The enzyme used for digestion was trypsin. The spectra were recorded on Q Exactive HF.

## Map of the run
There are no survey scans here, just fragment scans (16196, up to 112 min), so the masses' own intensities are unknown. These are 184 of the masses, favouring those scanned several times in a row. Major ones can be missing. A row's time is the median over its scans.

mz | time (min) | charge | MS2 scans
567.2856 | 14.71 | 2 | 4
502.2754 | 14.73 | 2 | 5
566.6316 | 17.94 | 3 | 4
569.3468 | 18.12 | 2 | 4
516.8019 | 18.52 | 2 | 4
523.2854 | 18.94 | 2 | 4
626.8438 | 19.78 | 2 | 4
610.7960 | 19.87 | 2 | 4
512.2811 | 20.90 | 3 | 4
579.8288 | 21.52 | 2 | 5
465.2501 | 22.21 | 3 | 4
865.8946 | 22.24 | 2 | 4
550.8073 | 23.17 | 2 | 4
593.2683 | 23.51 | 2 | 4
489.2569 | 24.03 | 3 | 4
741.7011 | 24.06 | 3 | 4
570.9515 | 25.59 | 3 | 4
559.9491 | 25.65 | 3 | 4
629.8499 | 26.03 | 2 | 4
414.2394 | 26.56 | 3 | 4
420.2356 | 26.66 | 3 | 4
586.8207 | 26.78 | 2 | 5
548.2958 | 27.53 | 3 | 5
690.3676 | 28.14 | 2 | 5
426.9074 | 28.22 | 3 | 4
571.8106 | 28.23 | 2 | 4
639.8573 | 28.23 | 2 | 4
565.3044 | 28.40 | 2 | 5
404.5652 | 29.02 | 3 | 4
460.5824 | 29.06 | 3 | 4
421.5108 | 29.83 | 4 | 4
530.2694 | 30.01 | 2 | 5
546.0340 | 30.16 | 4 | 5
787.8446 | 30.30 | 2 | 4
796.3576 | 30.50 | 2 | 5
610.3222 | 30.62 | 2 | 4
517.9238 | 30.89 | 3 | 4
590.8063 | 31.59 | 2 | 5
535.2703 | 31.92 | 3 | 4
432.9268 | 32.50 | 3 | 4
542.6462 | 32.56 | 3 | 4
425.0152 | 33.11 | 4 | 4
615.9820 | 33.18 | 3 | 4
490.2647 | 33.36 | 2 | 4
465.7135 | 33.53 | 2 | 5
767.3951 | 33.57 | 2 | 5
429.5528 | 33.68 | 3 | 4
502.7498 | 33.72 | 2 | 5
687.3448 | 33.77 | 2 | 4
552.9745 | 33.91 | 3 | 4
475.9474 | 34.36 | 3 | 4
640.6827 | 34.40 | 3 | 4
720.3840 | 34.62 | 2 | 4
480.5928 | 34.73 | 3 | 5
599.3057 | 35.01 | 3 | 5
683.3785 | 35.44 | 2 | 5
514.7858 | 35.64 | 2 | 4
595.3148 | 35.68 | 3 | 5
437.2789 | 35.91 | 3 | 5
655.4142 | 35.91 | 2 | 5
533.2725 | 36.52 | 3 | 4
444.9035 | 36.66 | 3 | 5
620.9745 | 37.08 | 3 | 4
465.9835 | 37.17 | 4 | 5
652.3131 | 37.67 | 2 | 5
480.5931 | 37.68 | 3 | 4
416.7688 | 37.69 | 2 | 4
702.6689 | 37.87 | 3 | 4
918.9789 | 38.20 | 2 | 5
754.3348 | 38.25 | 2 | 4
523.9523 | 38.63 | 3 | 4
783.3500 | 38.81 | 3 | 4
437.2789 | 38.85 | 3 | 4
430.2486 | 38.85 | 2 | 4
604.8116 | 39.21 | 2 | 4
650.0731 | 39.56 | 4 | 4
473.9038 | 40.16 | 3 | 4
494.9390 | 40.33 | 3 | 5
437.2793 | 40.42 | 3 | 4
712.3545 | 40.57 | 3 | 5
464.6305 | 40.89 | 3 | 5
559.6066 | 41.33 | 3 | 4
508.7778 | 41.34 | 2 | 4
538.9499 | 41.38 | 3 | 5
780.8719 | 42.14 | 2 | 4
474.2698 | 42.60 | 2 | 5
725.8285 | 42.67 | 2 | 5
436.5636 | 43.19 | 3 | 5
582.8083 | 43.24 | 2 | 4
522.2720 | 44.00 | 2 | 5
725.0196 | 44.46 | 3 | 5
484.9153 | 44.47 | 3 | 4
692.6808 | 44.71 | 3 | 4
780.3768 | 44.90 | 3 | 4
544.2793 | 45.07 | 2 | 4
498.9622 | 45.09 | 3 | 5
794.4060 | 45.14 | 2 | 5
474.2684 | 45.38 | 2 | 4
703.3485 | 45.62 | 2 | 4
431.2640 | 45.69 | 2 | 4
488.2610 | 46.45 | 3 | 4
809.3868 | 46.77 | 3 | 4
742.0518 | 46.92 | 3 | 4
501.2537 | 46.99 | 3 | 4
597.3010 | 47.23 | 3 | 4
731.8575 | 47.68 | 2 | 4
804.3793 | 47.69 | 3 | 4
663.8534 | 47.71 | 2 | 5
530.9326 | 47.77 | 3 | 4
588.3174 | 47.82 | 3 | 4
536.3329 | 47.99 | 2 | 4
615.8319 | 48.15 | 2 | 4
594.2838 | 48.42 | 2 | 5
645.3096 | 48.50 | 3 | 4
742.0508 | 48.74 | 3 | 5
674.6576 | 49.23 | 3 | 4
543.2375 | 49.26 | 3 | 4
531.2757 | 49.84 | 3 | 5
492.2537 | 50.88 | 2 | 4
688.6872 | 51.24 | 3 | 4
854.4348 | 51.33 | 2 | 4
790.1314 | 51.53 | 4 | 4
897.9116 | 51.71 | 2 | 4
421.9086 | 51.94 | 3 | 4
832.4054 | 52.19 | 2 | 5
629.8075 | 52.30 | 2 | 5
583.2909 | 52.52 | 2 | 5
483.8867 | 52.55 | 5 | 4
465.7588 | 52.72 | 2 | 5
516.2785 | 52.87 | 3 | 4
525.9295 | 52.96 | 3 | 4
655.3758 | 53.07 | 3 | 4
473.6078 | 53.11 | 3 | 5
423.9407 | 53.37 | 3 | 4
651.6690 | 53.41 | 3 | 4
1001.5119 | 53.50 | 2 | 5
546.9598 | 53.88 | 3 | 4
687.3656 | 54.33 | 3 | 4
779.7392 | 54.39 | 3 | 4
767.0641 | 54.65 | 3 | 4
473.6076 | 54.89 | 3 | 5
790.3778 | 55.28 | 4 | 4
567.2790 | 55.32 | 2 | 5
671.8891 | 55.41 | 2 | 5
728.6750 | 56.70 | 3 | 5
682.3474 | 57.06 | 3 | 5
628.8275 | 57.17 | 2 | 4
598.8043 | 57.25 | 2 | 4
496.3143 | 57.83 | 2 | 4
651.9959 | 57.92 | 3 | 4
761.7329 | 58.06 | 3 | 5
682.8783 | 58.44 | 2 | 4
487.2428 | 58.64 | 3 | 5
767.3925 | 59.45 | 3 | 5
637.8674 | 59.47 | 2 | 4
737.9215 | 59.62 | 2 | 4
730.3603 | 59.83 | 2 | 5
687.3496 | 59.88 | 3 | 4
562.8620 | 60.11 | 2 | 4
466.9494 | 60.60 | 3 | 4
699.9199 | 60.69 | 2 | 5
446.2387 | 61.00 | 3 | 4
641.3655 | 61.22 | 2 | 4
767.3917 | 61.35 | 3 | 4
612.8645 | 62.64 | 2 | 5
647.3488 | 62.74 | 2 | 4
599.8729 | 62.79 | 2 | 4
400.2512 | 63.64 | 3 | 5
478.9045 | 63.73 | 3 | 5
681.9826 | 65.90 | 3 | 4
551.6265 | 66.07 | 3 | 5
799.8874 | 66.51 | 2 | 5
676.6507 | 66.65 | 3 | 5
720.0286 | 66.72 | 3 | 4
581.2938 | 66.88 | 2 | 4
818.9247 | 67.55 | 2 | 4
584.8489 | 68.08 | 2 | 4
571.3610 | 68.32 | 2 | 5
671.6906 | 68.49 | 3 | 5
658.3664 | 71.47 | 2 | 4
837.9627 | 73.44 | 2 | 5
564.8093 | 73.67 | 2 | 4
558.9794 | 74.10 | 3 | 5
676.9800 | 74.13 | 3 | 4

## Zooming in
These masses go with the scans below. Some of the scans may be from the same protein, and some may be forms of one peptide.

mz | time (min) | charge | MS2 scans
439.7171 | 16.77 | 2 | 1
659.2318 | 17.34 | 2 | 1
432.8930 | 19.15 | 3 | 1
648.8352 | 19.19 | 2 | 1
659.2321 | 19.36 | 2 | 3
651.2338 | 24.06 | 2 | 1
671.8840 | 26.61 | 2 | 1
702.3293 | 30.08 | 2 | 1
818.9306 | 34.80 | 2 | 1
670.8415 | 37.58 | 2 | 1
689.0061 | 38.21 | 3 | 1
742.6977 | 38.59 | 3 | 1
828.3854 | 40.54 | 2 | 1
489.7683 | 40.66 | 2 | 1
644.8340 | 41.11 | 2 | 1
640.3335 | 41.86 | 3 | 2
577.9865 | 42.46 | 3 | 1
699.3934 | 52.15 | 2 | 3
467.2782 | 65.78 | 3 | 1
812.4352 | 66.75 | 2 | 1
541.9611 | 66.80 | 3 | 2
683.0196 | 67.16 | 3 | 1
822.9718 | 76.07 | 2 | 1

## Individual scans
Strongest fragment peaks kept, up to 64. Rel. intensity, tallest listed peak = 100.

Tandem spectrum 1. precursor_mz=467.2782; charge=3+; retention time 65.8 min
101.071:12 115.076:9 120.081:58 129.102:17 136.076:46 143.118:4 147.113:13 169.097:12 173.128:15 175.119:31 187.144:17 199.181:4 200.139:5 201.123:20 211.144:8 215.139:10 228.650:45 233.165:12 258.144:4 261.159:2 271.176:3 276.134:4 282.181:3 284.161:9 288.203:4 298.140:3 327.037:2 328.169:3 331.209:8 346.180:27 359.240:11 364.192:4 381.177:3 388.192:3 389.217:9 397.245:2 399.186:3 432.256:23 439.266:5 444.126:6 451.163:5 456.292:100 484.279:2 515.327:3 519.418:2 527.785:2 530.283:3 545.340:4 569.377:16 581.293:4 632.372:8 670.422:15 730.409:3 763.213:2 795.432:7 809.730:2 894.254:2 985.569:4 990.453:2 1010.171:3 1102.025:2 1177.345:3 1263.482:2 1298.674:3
Annotated peaks: y1 +R 175.12; y2 +L 288.20; y3 +A 359.24; y4 +P 456.29; y4 2+ 228.65; y5 +L 569.38; y6 +T 670.42; y9 +N(deam)SL 985.57; b2 +IS 201.12; b5 +TLN(deam) 530.28; y2-NH3 271.18; y4-NH3 439.27; y9-H2O 2+ 484.28; b3-H2O 284.16; b4-H2O 397.25; a2 173.13; internal-PA 169.10; internal-TL-CO 187.14; internal-LP 211.14; internal-TL 215.14; internal-LPA 282.18
Plausible peptides: {"ISTLN(deam)SLTLPALR": "99%"}

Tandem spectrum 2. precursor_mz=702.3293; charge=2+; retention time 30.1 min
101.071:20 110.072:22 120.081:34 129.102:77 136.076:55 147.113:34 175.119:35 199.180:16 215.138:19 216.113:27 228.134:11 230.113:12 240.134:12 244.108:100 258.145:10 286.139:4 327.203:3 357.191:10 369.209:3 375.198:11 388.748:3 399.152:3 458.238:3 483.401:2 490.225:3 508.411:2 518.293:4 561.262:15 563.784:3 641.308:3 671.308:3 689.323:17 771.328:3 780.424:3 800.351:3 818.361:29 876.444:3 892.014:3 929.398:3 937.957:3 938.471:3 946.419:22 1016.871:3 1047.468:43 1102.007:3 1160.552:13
Annotated peaks: y1 +R 175.12; y3 +EA 375.20; y4 +D 490.23; y5 +A 561.26; y6 +Q 689.32; y7 +E 818.36; y8 +Q 946.42; y9 +T 1047.47; y10 +L 1160.55; b2 +GW 244.11; b3 +L 357.19; b4 +T 458.24; y6-H2O 671.31; y7-H2O 800.35; y8-NH3 929.40; a2 216.11; internal-LT 215.14; internal-TQ 230.11; Q immonium 101.07
Plausible peptides: {"GWLTQEQADEAR": "99%"}

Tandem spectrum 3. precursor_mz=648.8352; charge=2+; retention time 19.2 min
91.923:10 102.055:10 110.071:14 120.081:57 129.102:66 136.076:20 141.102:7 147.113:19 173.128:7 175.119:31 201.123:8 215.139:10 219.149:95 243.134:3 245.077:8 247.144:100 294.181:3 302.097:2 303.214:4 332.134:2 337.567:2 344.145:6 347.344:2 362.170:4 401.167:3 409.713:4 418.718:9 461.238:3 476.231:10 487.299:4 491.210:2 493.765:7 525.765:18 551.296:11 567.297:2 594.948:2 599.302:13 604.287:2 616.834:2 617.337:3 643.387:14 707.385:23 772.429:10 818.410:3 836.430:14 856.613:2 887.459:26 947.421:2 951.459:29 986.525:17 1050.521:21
Annotated peaks: y1 +R 175.12; y2 +K 303.21; y4 +TM(ox) 551.30; y6 +GV 707.39; y7 +E 836.43; y7 2+ 418.72; y8 +D 951.46; y8 2+ 476.23; y9 +V 1050.52; y9 2+ 525.77; y10 2+ +F 599.30; b2 +VF 247.14; b4 +VD 461.24; y4-CH4SO 487.30; y6-CH4SO 643.39; y7-CH4SO 772.43; y7-H2O 818.41; y7-H2O 2+ 409.71; y8-CH4SO 887.46; y9-CH4SO 986.53; y9-CH4SO 2+ 493.77; y10-CH4SO 2+ 567.30; a2 219.15; prec-CH4SO 2+ 616.83; internal-VT-CO 173.13; internal-VT 201.12; internal-DE 245.08; internal-DEG 302.10; internal-VDE 344.15; internal-FVD 362.17; internal-VDEG 401.17; internal-FVDE 491.21; E immonium 102.06; F immonium 120.08; prec-CH4SO 2+ isotope 617.34
Plausible peptides: {"VFVDEGVTM(ox)KR": "99%"}

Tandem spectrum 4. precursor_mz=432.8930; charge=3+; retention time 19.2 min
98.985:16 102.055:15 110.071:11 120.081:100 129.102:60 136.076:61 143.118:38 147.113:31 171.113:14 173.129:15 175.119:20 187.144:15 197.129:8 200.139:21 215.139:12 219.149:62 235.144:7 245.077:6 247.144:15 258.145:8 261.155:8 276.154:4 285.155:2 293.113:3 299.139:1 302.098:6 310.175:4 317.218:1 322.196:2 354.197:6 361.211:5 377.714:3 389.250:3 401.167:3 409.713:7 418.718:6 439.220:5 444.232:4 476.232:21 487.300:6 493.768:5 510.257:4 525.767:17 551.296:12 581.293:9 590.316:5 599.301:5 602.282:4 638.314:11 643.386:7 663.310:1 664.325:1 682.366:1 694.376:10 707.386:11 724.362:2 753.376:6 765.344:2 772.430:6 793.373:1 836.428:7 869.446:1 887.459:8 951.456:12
Same neutral mass as scan 3, at another charge and at about the same time. Recurring here: that scan's y4, y6, y7, y7 2+, y8, y8 2+, y9 2+ and y10 2+.
Annotated peaks: y1 +R 175.12; y4 +TM(ox)K 551.30; y4 2+ 276.15; y6 +GV 707.39; y6 2+ 354.20; y7 +E 836.43; y7 2+ 418.72; y8 +D 951.46; y8 2+ 476.23; y9 2+ +V 525.77; y10 2+ +F 599.30; b2 +VF 247.14; y4-CH4SO 487.30; y6-CH4SO 643.39; y6-CH4SO 2+ 322.20; y7-CH4SO 772.43; y7-H2O 2+ 409.71; y8-CH4SO 887.46; y8-CH4SO 2+ 444.23; y9-CH4SO 2+ 493.77; a2 219.15; internal-GVT 258.15; internal-DEG 302.10; internal-VDEG 401.17; E immonium 102.06; F immonium 120.08
Plausible peptides: {"VFVDEGVTM(ox)KR": "99%"}

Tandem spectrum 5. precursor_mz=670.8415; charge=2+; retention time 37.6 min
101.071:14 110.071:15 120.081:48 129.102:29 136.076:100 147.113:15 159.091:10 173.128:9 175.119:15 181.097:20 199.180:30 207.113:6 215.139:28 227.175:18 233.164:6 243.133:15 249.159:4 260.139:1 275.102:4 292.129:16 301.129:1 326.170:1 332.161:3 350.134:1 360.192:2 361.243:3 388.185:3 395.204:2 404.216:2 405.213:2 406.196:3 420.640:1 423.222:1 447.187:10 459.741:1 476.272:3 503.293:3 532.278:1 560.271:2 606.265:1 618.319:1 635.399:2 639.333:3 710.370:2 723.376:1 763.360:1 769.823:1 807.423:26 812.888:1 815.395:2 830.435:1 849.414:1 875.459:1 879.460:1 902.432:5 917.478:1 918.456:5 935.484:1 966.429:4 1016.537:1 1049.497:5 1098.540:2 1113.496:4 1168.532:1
Annotated peaks: y1 +K 147.11; y3 +IT 361.24; y4 +D 476.27; y5 +Y 639.33; y6 +A 710.37; y7 +P 807.42; y7 2+ 404.22; y8 +Q 935.48; y9 +Y 1098.54; b2 +EL 243.13; b3 +Y 406.20; y1-H2O 129.10; y8-H2O 917.48; y8-NH3 918.46; b3-H2O 388.19; a2 215.14; internal-YQ 292.13; internal-PAY 332.16; internal-AYD 350.13; internal-LYQ 405.21; internal-PAYD 447.19; internal-PAYDI 560.27; Q immonium 101.07; Y immonium 136.08
Plausible peptides: {"ELYQPAYDITK": "99%"}

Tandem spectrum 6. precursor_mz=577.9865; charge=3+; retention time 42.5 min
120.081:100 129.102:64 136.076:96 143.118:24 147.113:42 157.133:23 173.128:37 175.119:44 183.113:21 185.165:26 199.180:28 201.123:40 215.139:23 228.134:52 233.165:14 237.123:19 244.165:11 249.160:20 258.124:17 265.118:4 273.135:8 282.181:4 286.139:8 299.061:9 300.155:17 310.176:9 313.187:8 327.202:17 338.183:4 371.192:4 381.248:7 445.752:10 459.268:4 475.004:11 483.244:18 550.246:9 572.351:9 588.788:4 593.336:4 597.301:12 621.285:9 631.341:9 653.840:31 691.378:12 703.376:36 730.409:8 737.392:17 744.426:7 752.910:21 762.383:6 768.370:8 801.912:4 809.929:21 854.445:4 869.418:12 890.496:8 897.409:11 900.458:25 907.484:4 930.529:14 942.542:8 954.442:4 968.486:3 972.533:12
Annotated peaks: y1 +R 175.12; y7 2+ 483.24; y9 2+ +LD 597.30; y10 2+ +I 653.84; y12 2+ +VV 752.91; y13 2+ +N 809.93; b2 +IN 228.13; b3 +V 327.20; y9-NH3 2+ 588.79; b3-NH3 310.18; internal-NVV 313.19; F immonium 120.08
Plausible peptides: {"INVVILDFDDEKRR": "99%"}

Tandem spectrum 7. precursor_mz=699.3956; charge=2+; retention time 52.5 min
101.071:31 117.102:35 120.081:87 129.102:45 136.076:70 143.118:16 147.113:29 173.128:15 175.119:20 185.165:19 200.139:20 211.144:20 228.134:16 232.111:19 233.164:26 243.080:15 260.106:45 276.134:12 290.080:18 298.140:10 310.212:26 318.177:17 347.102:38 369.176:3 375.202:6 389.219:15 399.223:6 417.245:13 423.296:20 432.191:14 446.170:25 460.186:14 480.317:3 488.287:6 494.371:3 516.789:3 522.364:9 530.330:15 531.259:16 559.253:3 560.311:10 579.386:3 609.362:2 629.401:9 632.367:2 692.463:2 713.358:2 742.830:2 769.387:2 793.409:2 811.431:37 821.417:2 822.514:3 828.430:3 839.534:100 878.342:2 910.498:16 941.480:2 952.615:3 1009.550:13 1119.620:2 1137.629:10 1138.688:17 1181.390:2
Annotated peaks: y1 +K 147.11; y3 +GN 318.18; y4 +V 417.25; y5 +L 530.33; y6 +V 629.40; y8 +PI 839.53; y9 +I 952.62; b4 446.17; b5 +I 559.25; b7 +PI 769.39; b11 1137.63; y1-H2O 129.10; y8-NH3 822.51; b11-H2O 1119.62; a5 531.26; internal-PIV 310.21; internal-CEN 347.10; internal-IPIV 423.30; internal-CENI 460.19; internal-PIVLV 522.36; internal-PIVLVG 579.39
Plausible peptides: {"VCENIPIVLVGNK": "99%"}

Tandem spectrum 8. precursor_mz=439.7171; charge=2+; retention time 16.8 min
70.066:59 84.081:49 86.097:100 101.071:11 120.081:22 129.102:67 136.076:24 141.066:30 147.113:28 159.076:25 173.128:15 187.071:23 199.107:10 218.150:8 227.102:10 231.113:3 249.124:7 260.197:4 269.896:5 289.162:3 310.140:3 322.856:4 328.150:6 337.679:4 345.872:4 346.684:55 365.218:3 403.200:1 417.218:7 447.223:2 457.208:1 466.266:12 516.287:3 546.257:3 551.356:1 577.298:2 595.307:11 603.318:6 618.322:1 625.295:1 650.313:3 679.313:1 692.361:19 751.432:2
Annotated peaks: y1 +K 147.11; y2 +A 218.15; y3 +F 365.22; y4 +T 466.27; y5 +E 595.31; y6 +P 692.36; y6 2+ 346.68; b2 +AD 187.07; y1-H2O 129.10; y5-H2O 577.30; y6-H2O 2+ 337.68; a2 159.08; internal-PE-CO 199.11; internal-PE 227.10; internal-TF-H2O 231.11; internal-TF 249.12; internal-PET-H2O 310.14; internal-PET 328.15; internal-PETFA 546.26; P immonium 70.07; K-NH3 immonium 84.08; F immonium 120.08
Plausible peptides: {"ADPETFAK": "99%"}

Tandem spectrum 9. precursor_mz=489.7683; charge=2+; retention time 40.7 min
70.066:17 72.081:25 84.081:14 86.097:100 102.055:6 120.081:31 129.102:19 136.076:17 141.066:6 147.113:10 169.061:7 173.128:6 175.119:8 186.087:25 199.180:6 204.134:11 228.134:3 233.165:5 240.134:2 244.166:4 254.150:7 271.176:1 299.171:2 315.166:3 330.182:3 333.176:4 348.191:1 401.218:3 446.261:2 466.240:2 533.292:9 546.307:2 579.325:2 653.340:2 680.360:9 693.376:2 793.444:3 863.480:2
Annotated peaks: y1 +K 147.11; y2 +G 204.13; y3 +E 333.18; y4 +L 446.26; y5 +S 533.29; y6 +F 680.36; y7 +L 793.44; b2 +AN 186.09; b3 +L 299.17; y1-H2O 129.10; y3-H2O 315.17; b2-NH3 169.06; a3 271.18; internal-NL 228.13; internal-LFS-H2O 330.18; internal-LFS 348.19; K-NH3 immonium 84.08; L/I immonium 86.10; E immonium 102.06; F immonium 120.08
Plausible peptides: {"ANLFSLEGK": "99%"}

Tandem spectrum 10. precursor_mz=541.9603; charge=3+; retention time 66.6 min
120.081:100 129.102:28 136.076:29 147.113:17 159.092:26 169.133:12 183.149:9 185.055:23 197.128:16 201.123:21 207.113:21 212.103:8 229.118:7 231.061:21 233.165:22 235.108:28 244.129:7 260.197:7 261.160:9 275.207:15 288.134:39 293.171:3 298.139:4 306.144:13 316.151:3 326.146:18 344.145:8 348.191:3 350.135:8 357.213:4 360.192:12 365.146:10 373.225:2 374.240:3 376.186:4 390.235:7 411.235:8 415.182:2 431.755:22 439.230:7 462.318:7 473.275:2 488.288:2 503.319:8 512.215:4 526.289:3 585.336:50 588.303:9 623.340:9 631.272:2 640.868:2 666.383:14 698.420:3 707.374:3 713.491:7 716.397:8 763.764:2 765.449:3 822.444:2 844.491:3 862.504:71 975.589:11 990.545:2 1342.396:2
Annotated peaks: y1 +K 147.11; y2 +K 275.21; y3 +D 390.24; y4 +L 503.32; y5 +Y 666.38; y6 +V 765.45; y7 +P 862.50; y7 2+ 431.76; y8 +L 975.59; y11 2+ +ASF 640.87; b2 +DD 231.06; b3 +I 344.15; b4 +A 415.18; y1-H2O 129.10; y7-H2O 844.49; b6-H2O 631.27; a3 316.15; internal-PV-CO 169.13; internal-PV 197.13; internal-DI-CO 201.12; internal-SF-CO 207.11; internal-DI 229.12; internal-FL-CO 233.17; internal-SF 235.11; internal-DK 244.13; internal-FL 261.16; internal-ASF-H2O 288.13; internal-ASF 306.14; internal-SFL 348.19; internal-LDK 357.21; internal-PVY 360.19; internal-LPVY 473.28; internal-PVYLD 588.30; internal-PVYLDK 716.40; F immonium 120.08; Y immonium 136.08
Plausible peptides: {"DDIASFLPVYLDKK": "99%"}

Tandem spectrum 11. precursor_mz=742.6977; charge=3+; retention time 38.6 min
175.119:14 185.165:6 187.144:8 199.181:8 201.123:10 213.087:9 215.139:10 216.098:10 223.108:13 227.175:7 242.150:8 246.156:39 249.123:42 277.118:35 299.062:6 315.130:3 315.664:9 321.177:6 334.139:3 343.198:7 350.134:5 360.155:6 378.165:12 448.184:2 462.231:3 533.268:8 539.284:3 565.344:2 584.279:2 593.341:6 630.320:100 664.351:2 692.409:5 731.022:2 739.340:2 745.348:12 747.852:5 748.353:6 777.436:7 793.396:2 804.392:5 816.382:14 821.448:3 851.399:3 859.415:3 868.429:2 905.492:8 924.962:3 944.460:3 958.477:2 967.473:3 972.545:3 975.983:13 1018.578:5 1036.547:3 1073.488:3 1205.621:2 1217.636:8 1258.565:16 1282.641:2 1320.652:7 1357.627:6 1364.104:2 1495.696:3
Annotated peaks: y1 +R 175.12; y2 +A 246.16; y4 +TD 462.23; y5 +A 533.27; y6 +P 630.32; y6 2+ 315.66; y7 +D 745.35; y8 +A 816.38; y10 +EQ 1073.49; y12 +GQ 1258.57; y13 +V 1357.63; y14 2+ +H 747.85; y15 2+ +L 804.39; y16 2+ +Q 868.43; y17 2+ +L 924.96; b2 +FE 277.12; b3 +T 378.17; b11 1282.64; y4-NH3 2+ 223.11; y14-NH3 2+ 739.34; y16-H2O 2+ 859.42; b3-H2O 360.16; a2 249.12; internal-TL-CO 187.14; internal-DP 213.09; internal-TL 215.14; internal-LQ 242.15; internal-GQE 315.13; internal-TLQ 343.20; y14 2+ isotope 748.35
Plausible peptides: {"FETLQLHVGQEQADPATDAR": "99%"}

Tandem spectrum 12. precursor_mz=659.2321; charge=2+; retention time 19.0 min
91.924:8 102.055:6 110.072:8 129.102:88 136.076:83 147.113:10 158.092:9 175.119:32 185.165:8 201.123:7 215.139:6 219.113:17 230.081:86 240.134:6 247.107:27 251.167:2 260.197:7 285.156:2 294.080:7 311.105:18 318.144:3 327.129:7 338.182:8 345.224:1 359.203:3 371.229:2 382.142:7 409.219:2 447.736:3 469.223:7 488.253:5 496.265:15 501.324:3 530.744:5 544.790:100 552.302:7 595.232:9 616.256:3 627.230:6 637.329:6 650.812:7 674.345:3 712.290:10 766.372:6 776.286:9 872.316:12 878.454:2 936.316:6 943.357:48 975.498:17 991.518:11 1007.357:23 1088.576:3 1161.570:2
Annotated peaks: y1 +R 175.12; y2 +Y 338.18; y3 +M 469.22; y4 +M(ox) 616.26; y5 +C(cam) 776.29; y6 +C(cam) 936.32; y7 +A 1007.36; b2 +YM(ox) 311.11; b3 +A 382.14; y1-NH3 158.09; y5-CH4SO 712.29; y6-CH4SO 872.32; y7-CH4SO 943.36; b2-CH4SO 247.11; b3-CH4SO 318.14; prec-CH4SO 2+ 627.23; Y immonium 136.08
Plausible peptides: {"YM(ox)AC(cam)C(cam)M(ox)MYR": "98%"}

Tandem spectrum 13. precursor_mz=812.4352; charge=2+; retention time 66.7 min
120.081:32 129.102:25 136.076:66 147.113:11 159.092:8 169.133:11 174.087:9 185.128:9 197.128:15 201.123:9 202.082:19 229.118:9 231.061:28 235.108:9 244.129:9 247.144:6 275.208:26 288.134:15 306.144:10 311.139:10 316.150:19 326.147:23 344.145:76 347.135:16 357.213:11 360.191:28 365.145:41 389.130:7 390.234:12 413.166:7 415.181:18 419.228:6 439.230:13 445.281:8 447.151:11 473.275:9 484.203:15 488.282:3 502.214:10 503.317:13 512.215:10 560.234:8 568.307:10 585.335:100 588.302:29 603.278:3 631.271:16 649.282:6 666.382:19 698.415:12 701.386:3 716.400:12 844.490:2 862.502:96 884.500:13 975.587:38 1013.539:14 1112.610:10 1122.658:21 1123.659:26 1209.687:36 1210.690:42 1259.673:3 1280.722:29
Same neutral mass as scan 10, at another charge and at about the same time. Shared peaks include scan 10's b4, y1, y2, y3, y4, y5, y7 and y8.
Annotated peaks: y1 +K 147.11; y2 +K 275.21; y3 +D 390.23; y4 +L 503.32; y5 +Y 666.38; y7 +PV 862.50; y8 +L 975.59; y9 +F 1122.66; y10 +S 1209.69; y11 +A 1280.72; b2 +DD 231.06; b3 +I 344.15; b4 +A 415.18; b5 +S 502.21; b6 +F 649.28; y1-H2O 129.10; y7-H2O 844.49; b5-H2O 484.20; b6-H2O 631.27; a3 316.15; internal-PV-CO 169.13; internal-IA 185.13; internal-PV 197.13; internal-DI-CO 201.12; internal-DI 229.12; internal-SF 235.11; internal-DK 244.13; internal-ASF-H2O 288.13; internal-ASF 306.14; internal-LDK 357.21; internal-PVY 360.19; internal-IASF 419.23; internal-LPVY 473.28; internal-PVYLD 588.30; internal-PVYLDK 716.40; F immonium 120.08; Y immonium 136.08; y9 isotope 1123.66; y10 isotope 1210.69
Plausible peptides: {"DDIASFLPVYLDKK": "99%"}

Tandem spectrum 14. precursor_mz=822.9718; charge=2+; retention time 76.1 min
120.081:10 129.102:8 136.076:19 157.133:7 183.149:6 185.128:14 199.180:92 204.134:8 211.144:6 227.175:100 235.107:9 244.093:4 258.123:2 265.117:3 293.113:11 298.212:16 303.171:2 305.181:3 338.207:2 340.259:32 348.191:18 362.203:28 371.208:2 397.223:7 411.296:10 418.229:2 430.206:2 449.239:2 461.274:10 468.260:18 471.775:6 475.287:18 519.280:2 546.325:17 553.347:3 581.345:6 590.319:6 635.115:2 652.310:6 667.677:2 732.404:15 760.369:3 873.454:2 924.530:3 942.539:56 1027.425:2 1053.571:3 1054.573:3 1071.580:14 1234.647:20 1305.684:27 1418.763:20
Annotated peaks: y2 +GK 204.13; y3 +T 305.18; y4 +G 362.20; y5 +I 475.29; y6 +A 546.33; y7 +W 732.40; y9 +PI 942.54; y9 2+ 471.78; y10 +E 1071.58; y11 +Y 1234.65; y12 +A 1305.68; y13 +L 1418.76; b2 +II 227.18; b3 +L 340.26; b4 +A 411.30; y1-H2O 129.10; y9-H2O 924.53; y10-H2O 1053.57; a2 199.18; internal-LA-CO 157.13; internal-PI-CO 183.15; internal-LA 185.13; internal-PI 211.14; internal-AY 235.11; internal-WA 258.12; internal-YE-CO 265.12; internal-YE 293.11; internal-ILA 298.21; internal-LAY 348.19; internal-IWA 371.21; internal-PIW 397.22; internal-ILAY 461.27; internal-PIWA 468.26; internal-PIWAI 581.35; Y immonium 136.08; y10-H2O isotope 1054.57
Plausible peptides: {"IILAYEPIWAIGTGK": "99%"}

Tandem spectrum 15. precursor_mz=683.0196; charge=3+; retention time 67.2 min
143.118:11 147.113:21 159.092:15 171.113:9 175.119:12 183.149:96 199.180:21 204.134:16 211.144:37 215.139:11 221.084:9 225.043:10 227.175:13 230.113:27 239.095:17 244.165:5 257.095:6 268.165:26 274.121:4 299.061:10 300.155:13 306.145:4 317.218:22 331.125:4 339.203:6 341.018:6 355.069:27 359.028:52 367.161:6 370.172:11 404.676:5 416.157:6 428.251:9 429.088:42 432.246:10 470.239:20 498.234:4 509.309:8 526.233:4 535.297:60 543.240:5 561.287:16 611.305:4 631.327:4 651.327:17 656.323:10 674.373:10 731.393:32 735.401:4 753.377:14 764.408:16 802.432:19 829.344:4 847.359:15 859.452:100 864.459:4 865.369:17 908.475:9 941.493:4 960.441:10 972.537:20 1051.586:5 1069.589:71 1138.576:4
Annotated peaks: y1 +K 147.11; y2 +G 204.13; y3 +L 317.22; y4 +D 432.25; y5 +E 561.29; y6 +L 674.37; y7 +G 731.39; y8 +A 802.43; y9 +G 859.45; y10 +I 972.54; y11 +P 1069.59; y11 2+ 535.30; b2 +TQ 230.11; b9 865.37; y11-H2O 1051.59; b4-H2O 370.17; b9-H2O 847.36; b10-H2O 960.44; internal-GL-CO 143.12; internal-GL 171.11; internal-LP-CO 183.15; internal-LP 211.14; internal-GLP 268.17; internal-GLE 300.16; internal-SAF 306.15; internal-SEGG 331.13; internal-PIGA 339.20; internal-PIGAGL 509.31
Plausible peptides: {"TQSAFSEGGLPIGAGLEDLGK": "99%"}

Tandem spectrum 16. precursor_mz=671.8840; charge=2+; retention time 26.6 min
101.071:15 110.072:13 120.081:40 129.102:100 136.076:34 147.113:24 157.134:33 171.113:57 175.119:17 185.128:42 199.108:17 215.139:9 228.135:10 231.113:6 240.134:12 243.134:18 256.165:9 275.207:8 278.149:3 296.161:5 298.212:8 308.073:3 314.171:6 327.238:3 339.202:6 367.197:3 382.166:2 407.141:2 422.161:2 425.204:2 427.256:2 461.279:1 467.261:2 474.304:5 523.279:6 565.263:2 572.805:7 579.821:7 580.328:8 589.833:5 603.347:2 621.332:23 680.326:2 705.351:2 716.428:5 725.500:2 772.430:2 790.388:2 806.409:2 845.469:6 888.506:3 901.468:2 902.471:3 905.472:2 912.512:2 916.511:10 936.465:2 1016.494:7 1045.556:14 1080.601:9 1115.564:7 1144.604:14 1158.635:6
Annotated peaks: y1 +K 147.11; y2 +K 275.21; y4 +AQ 474.30; y5 +E 603.35; y6 +L 716.43; y7 +E 845.47; y8 +A 916.51; y9 +E 1045.56; y9 2+ 523.28; y10 +I 1158.64; y10 2+ 579.82; b2 +AL 185.13; b3 +I 298.21; b4 +E 427.26; y1-H2O 129.10; a2 157.13; internal-IEA-H2O 296.16; internal-IEA 314.17; Q immonium 101.07; y10 2+ isotope 580.33
Plausible peptides: {"ALIEAELEAQKK": "99%"}

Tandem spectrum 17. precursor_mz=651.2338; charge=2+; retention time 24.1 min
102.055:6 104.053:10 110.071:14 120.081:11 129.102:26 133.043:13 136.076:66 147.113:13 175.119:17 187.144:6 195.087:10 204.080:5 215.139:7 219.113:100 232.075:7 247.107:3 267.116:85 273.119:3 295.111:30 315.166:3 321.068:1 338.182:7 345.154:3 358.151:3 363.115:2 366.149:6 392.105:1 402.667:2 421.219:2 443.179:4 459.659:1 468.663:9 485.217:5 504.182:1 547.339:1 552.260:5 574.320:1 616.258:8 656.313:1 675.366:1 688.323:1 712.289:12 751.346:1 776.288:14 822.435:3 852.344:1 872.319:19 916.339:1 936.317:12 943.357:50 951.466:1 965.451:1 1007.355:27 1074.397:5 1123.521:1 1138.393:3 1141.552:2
Compared with scan 12, the neutral mass is about 16.00 Da lighter. The peaks in common include that scan's y1, y2, y4, y5, y6 and y7. Shifted by that mass: scan 12's b2 to 295.11, b3 to 366.15.
Annotated peaks: y1 +R 175.12; y2 +Y 338.18; y3 +M(ox) 485.22; y4 +M 616.26; y5 +C(cam) 776.29; y6 +C(cam) 936.32; y6 2+ 468.66; y7 +A 1007.36; y7 2+ 504.18; y8 +M 1138.39; b2 +YM 295.11; b3 +A 366.15; y3-CH4SO 421.22; y4-CH4SO 552.26; y5-CH4SO 712.29; y6-CH4SO 872.32; y7-CH4SO 943.36; y8-CH4SO 1074.40; a2 267.12; internal-AC(cam)-CO 204.08; internal-AC(cam) 232.08; internal-C(cam)C(cam) 321.07; internal-MAC(cam) 363.12; internal-AC(cam)C(cam) 392.11; M immonium 104.05; C(cam) immonium 133.04; Y immonium 136.08
Plausible peptides: {"YMAC(cam)C(cam)MM(ox)YR": "95%"}

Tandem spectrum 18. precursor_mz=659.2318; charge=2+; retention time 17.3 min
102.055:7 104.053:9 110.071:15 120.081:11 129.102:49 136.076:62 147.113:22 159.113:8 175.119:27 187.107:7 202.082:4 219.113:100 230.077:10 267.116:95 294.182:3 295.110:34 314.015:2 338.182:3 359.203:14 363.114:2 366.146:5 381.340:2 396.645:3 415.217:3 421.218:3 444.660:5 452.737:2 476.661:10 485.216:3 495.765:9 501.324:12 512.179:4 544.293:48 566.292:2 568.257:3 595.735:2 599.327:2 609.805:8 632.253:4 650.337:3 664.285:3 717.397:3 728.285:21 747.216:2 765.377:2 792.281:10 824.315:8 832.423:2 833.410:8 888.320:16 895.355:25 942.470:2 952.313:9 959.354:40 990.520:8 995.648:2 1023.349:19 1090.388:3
Against scan 17, the neutral mass is about 16.00 Da heavier. Recurring here: that scan's b2, b3, y1, y2 and y3. Shifted by that mass, divided by the ion's charge: scan 17's y4 to 632.25, y5 to 792.28, y6 to 952.31, y6 2+ to 476.66, y7 to 1023.35.
Annotated peaks: y1 +R 175.12; y2 +Y 338.18; y3 +M(ox) 485.22; y4 +M(ox) 632.25; y5 +C(cam) 792.28; y5 2+ 396.65; y6 +C(cam) 952.31; y6 2+ 476.66; y7 +A 1023.35; y7 2+ 512.18; b2 +YM 295.11; b3 +A 366.15; y3-CH4SO 421.22; y4-CH4SO 568.26; y5-CH4SO 728.29; y6-CH4SO 888.32; y6-CH4SO 2+ 444.66; y7-CH4SO 959.35; y8-CH4SO 1090.39; a2 267.12; internal-MAC(cam) 363.11; M immonium 104.05; Y immonium 136.08
Plausible peptides: {"YMAC(cam)C(cam)M(ox)M(ox)YR": "99%"}

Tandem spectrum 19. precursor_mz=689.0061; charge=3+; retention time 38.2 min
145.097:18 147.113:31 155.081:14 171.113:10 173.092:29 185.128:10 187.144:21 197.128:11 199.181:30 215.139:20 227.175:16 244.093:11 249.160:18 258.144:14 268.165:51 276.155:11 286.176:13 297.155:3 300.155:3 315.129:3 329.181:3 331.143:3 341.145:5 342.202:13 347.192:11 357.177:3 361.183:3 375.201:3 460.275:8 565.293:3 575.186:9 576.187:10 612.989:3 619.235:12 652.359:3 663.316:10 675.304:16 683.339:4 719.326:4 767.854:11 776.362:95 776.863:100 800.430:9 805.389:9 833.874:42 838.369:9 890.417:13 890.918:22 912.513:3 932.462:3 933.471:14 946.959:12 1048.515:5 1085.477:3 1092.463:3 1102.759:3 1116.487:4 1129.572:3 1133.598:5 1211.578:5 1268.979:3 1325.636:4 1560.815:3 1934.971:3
Annotated peaks: y1 +K 147.11; y2 +E 276.16; y3 +A 347.19; y4 +L 460.28; y7 +SEE 805.39; y9 +DK 1048.52; y10 +Y 1211.58; y11 2+ +N 663.32; y13 2+ +PE 776.36; y14 2+ +D 833.87; y15 2+ +I 890.42; y16 2+ +L 946.96; b2 +AT 173.09; b3 +L 286.18; y2-H2O 258.14; y3-H2O 329.18; y12-NH3 2+ 719.33; y13-NH3 2+ 767.85; b2-H2O 155.08; b3-H2O 268.17; a2 145.10; internal-LA 185.13; internal-TL-CO 187.14; internal-TL-H2O 197.13; internal-LI-CO 199.18; internal-TL 215.14; internal-LI 227.18; internal-EN 244.09; internal-PEN 341.15; internal-LID 342.20; internal-PENYD 619.24; y13 2+ isotope 776.86; y15 2+ isotope 890.92
Plausible peptides: {"ATLIDPENYDKSEELAEK": "99%"}

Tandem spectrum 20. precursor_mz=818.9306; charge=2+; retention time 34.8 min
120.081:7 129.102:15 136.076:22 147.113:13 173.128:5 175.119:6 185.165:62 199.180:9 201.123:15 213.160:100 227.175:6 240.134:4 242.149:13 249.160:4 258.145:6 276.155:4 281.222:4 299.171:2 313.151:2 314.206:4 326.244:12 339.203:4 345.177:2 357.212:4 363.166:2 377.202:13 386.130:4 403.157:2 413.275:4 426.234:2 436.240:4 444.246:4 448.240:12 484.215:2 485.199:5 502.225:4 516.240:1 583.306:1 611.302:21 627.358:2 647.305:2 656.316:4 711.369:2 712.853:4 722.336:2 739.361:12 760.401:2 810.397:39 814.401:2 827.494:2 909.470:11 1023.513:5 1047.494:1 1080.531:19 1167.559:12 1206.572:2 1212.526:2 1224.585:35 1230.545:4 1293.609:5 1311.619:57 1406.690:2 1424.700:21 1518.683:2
Annotated peaks: y1 +K 147.11; y2 +E 276.16; y3 +T 377.20; y4 +A 448.24; y5 +Y 611.30; y6 +Q 739.36; y7 +A 810.40; y8 +V 909.47; y9 +N 1023.51; y10 +G 1080.53; y11 +S 1167.56; y12 +G 1224.59; y13 +S 1311.62; y13 2+ 656.32; y14 +I 1424.70; y14 2+ 712.85; b2 +VL 213.16; b3 +I 326.24; b4 +S 413.28; y1-H2O 129.10; y2-H2O 258.15; y6-NH3 722.34; y12-H2O 1206.57; y13-H2O 1293.61; y13-H2O 2+ 647.31; y14-H2O 1406.69; b8-NH3 711.37; a2 185.17; internal-IS-CO 173.13; internal-LI-CO 199.18; internal-IS 201.12; internal-LI 227.18; internal-VAQ 299.17; internal-LIS 314.21; internal-ISGS 345.18; internal-AQY 363.17; Y immonium 136.08
Plausible peptides: {"VLISGSGNVAQYATEK": "99%"}

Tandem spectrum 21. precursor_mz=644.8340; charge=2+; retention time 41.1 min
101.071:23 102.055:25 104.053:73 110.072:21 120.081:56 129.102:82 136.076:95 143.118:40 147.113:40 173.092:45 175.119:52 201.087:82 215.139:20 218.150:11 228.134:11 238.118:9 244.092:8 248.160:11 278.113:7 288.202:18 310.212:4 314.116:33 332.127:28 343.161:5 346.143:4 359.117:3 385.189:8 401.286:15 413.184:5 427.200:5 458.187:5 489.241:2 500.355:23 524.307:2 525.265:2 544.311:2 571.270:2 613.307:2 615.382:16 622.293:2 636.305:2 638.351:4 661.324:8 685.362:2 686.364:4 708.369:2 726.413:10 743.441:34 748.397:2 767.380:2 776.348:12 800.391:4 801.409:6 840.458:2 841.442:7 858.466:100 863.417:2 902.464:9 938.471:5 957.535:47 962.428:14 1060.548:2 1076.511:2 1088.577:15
Annotated peaks: y1 +R 175.12; y2 +L 288.20; y3 +I 401.29; y4 +V 500.36; y5 +D 615.38; y6 +Q 743.44; y7 +D 858.47; y8 +V 957.54; y9 +M 1088.58; b2 +EA 201.09; b3 +M 332.13; y6-NH3 726.41; y7-H2O 840.46; y7-NH3 841.44; b3-H2O 314.12; b4-H2O 413.18; a1 102.06; a2 173.09; internal-DQ 244.09; internal-VDQ 343.16; internal-MVD 346.14; internal-DQD 359.12; internal-VDQD 458.19; Q immonium 101.07; M immonium 104.05
Plausible peptides: {"EAMVDQDVILR": "99%"}

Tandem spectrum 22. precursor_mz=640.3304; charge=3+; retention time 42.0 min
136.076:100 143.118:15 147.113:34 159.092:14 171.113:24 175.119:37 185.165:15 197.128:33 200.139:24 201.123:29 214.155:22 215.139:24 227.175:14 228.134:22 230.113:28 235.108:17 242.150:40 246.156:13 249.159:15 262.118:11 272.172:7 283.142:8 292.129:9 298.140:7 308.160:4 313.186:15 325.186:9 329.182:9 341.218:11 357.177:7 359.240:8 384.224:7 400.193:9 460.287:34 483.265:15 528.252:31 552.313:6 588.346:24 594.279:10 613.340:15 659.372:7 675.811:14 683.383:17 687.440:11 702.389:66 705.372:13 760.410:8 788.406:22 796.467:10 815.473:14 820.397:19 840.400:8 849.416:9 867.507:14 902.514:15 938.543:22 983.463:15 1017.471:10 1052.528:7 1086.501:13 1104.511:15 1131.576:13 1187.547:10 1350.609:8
Annotated peaks: y1 +R 175.12; y2 +A 246.16; y3 +L 359.24; y4 +T 460.29; y5 +Q 588.35; y6 +N 702.39; y7 +L 815.47; y10 +NDS 1131.58; b3 +DRQ 400.19; b4 +Q 528.25; b6 +LF 788.41; b8 +ND 1017.47; b9 +S 1104.51; b9-H2O 1086.50; a6 760.41
Plausible peptides: {"DRQQLFNDSLNQTLAR": "99%"}

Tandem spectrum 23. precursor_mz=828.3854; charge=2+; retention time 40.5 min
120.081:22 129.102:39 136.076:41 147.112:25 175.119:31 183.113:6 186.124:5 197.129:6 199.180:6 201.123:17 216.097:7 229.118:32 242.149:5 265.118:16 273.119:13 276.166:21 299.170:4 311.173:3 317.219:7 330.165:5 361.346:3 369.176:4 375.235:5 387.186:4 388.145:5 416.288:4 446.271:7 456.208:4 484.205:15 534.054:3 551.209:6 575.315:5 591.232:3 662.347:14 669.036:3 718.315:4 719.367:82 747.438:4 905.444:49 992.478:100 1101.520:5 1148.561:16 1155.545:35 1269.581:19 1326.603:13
Annotated peaks: y1 +R 175.12; y2 +T 276.17; y3 +V 375.24; y4 +A 446.27; y5 +E 575.32; y6 +S 662.35; y7 +G 719.37; y8 +W 905.44; y9 +S 992.48; y10 +Y 1155.55; y11 +N 1269.58; y12 +G 1326.60; b2 +LD 229.12; b3 +T 330.17; b4 +G 387.19; b4-H2O 369.18; b5-NH3 484.21; a2 201.12; internal-TGN 273.12; internal-DTGN 388.15; Y immonium 136.08
Plausible peptides: {"LDTGNYSWGSEAVTR": "99%"}

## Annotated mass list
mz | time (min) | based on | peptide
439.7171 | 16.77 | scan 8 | ADPETFAK
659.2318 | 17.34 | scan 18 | YMAC(cam)C(cam)M(ox)M(ox)YR
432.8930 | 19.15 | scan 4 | VFVDEGVTM(ox)KR
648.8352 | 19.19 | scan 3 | VFVDEGVTM(ox)KR
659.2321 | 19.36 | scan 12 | YM(ox)AC(cam)C(cam)M(ox)MYR
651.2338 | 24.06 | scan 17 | YMAC(cam)C(cam)MM(ox)YR
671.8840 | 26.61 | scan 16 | ALIEAELEAQKK
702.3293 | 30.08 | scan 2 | GWLTQEQADEAR
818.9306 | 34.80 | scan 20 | VLISGSGNVAQYATEK
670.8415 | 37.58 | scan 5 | ELYQPAYDITK
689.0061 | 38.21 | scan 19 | ATLIDPENYDKSEELAEK
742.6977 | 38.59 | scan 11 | FETLQLHVGQEQADPATDAR
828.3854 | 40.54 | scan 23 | LDTGNYSWGSEAVTR
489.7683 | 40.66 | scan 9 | ANLFSLEGK
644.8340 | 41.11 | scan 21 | EAMVDQDVILR
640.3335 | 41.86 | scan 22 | DRQQLFNDSLNQTLAR
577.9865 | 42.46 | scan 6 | INVVILDFDDEKRR
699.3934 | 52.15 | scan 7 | VCENIPIVLVGNK
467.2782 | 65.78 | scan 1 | ISTLN(deam)SLTLPALR
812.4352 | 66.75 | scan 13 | DDIASFLPVYLDKK
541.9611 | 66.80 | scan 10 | DDIASFLPVYLDKK
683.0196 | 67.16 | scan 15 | TQSAFSEGGLPIGAGLEDLGK
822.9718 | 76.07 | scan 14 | IILAYEPIWAIGTGK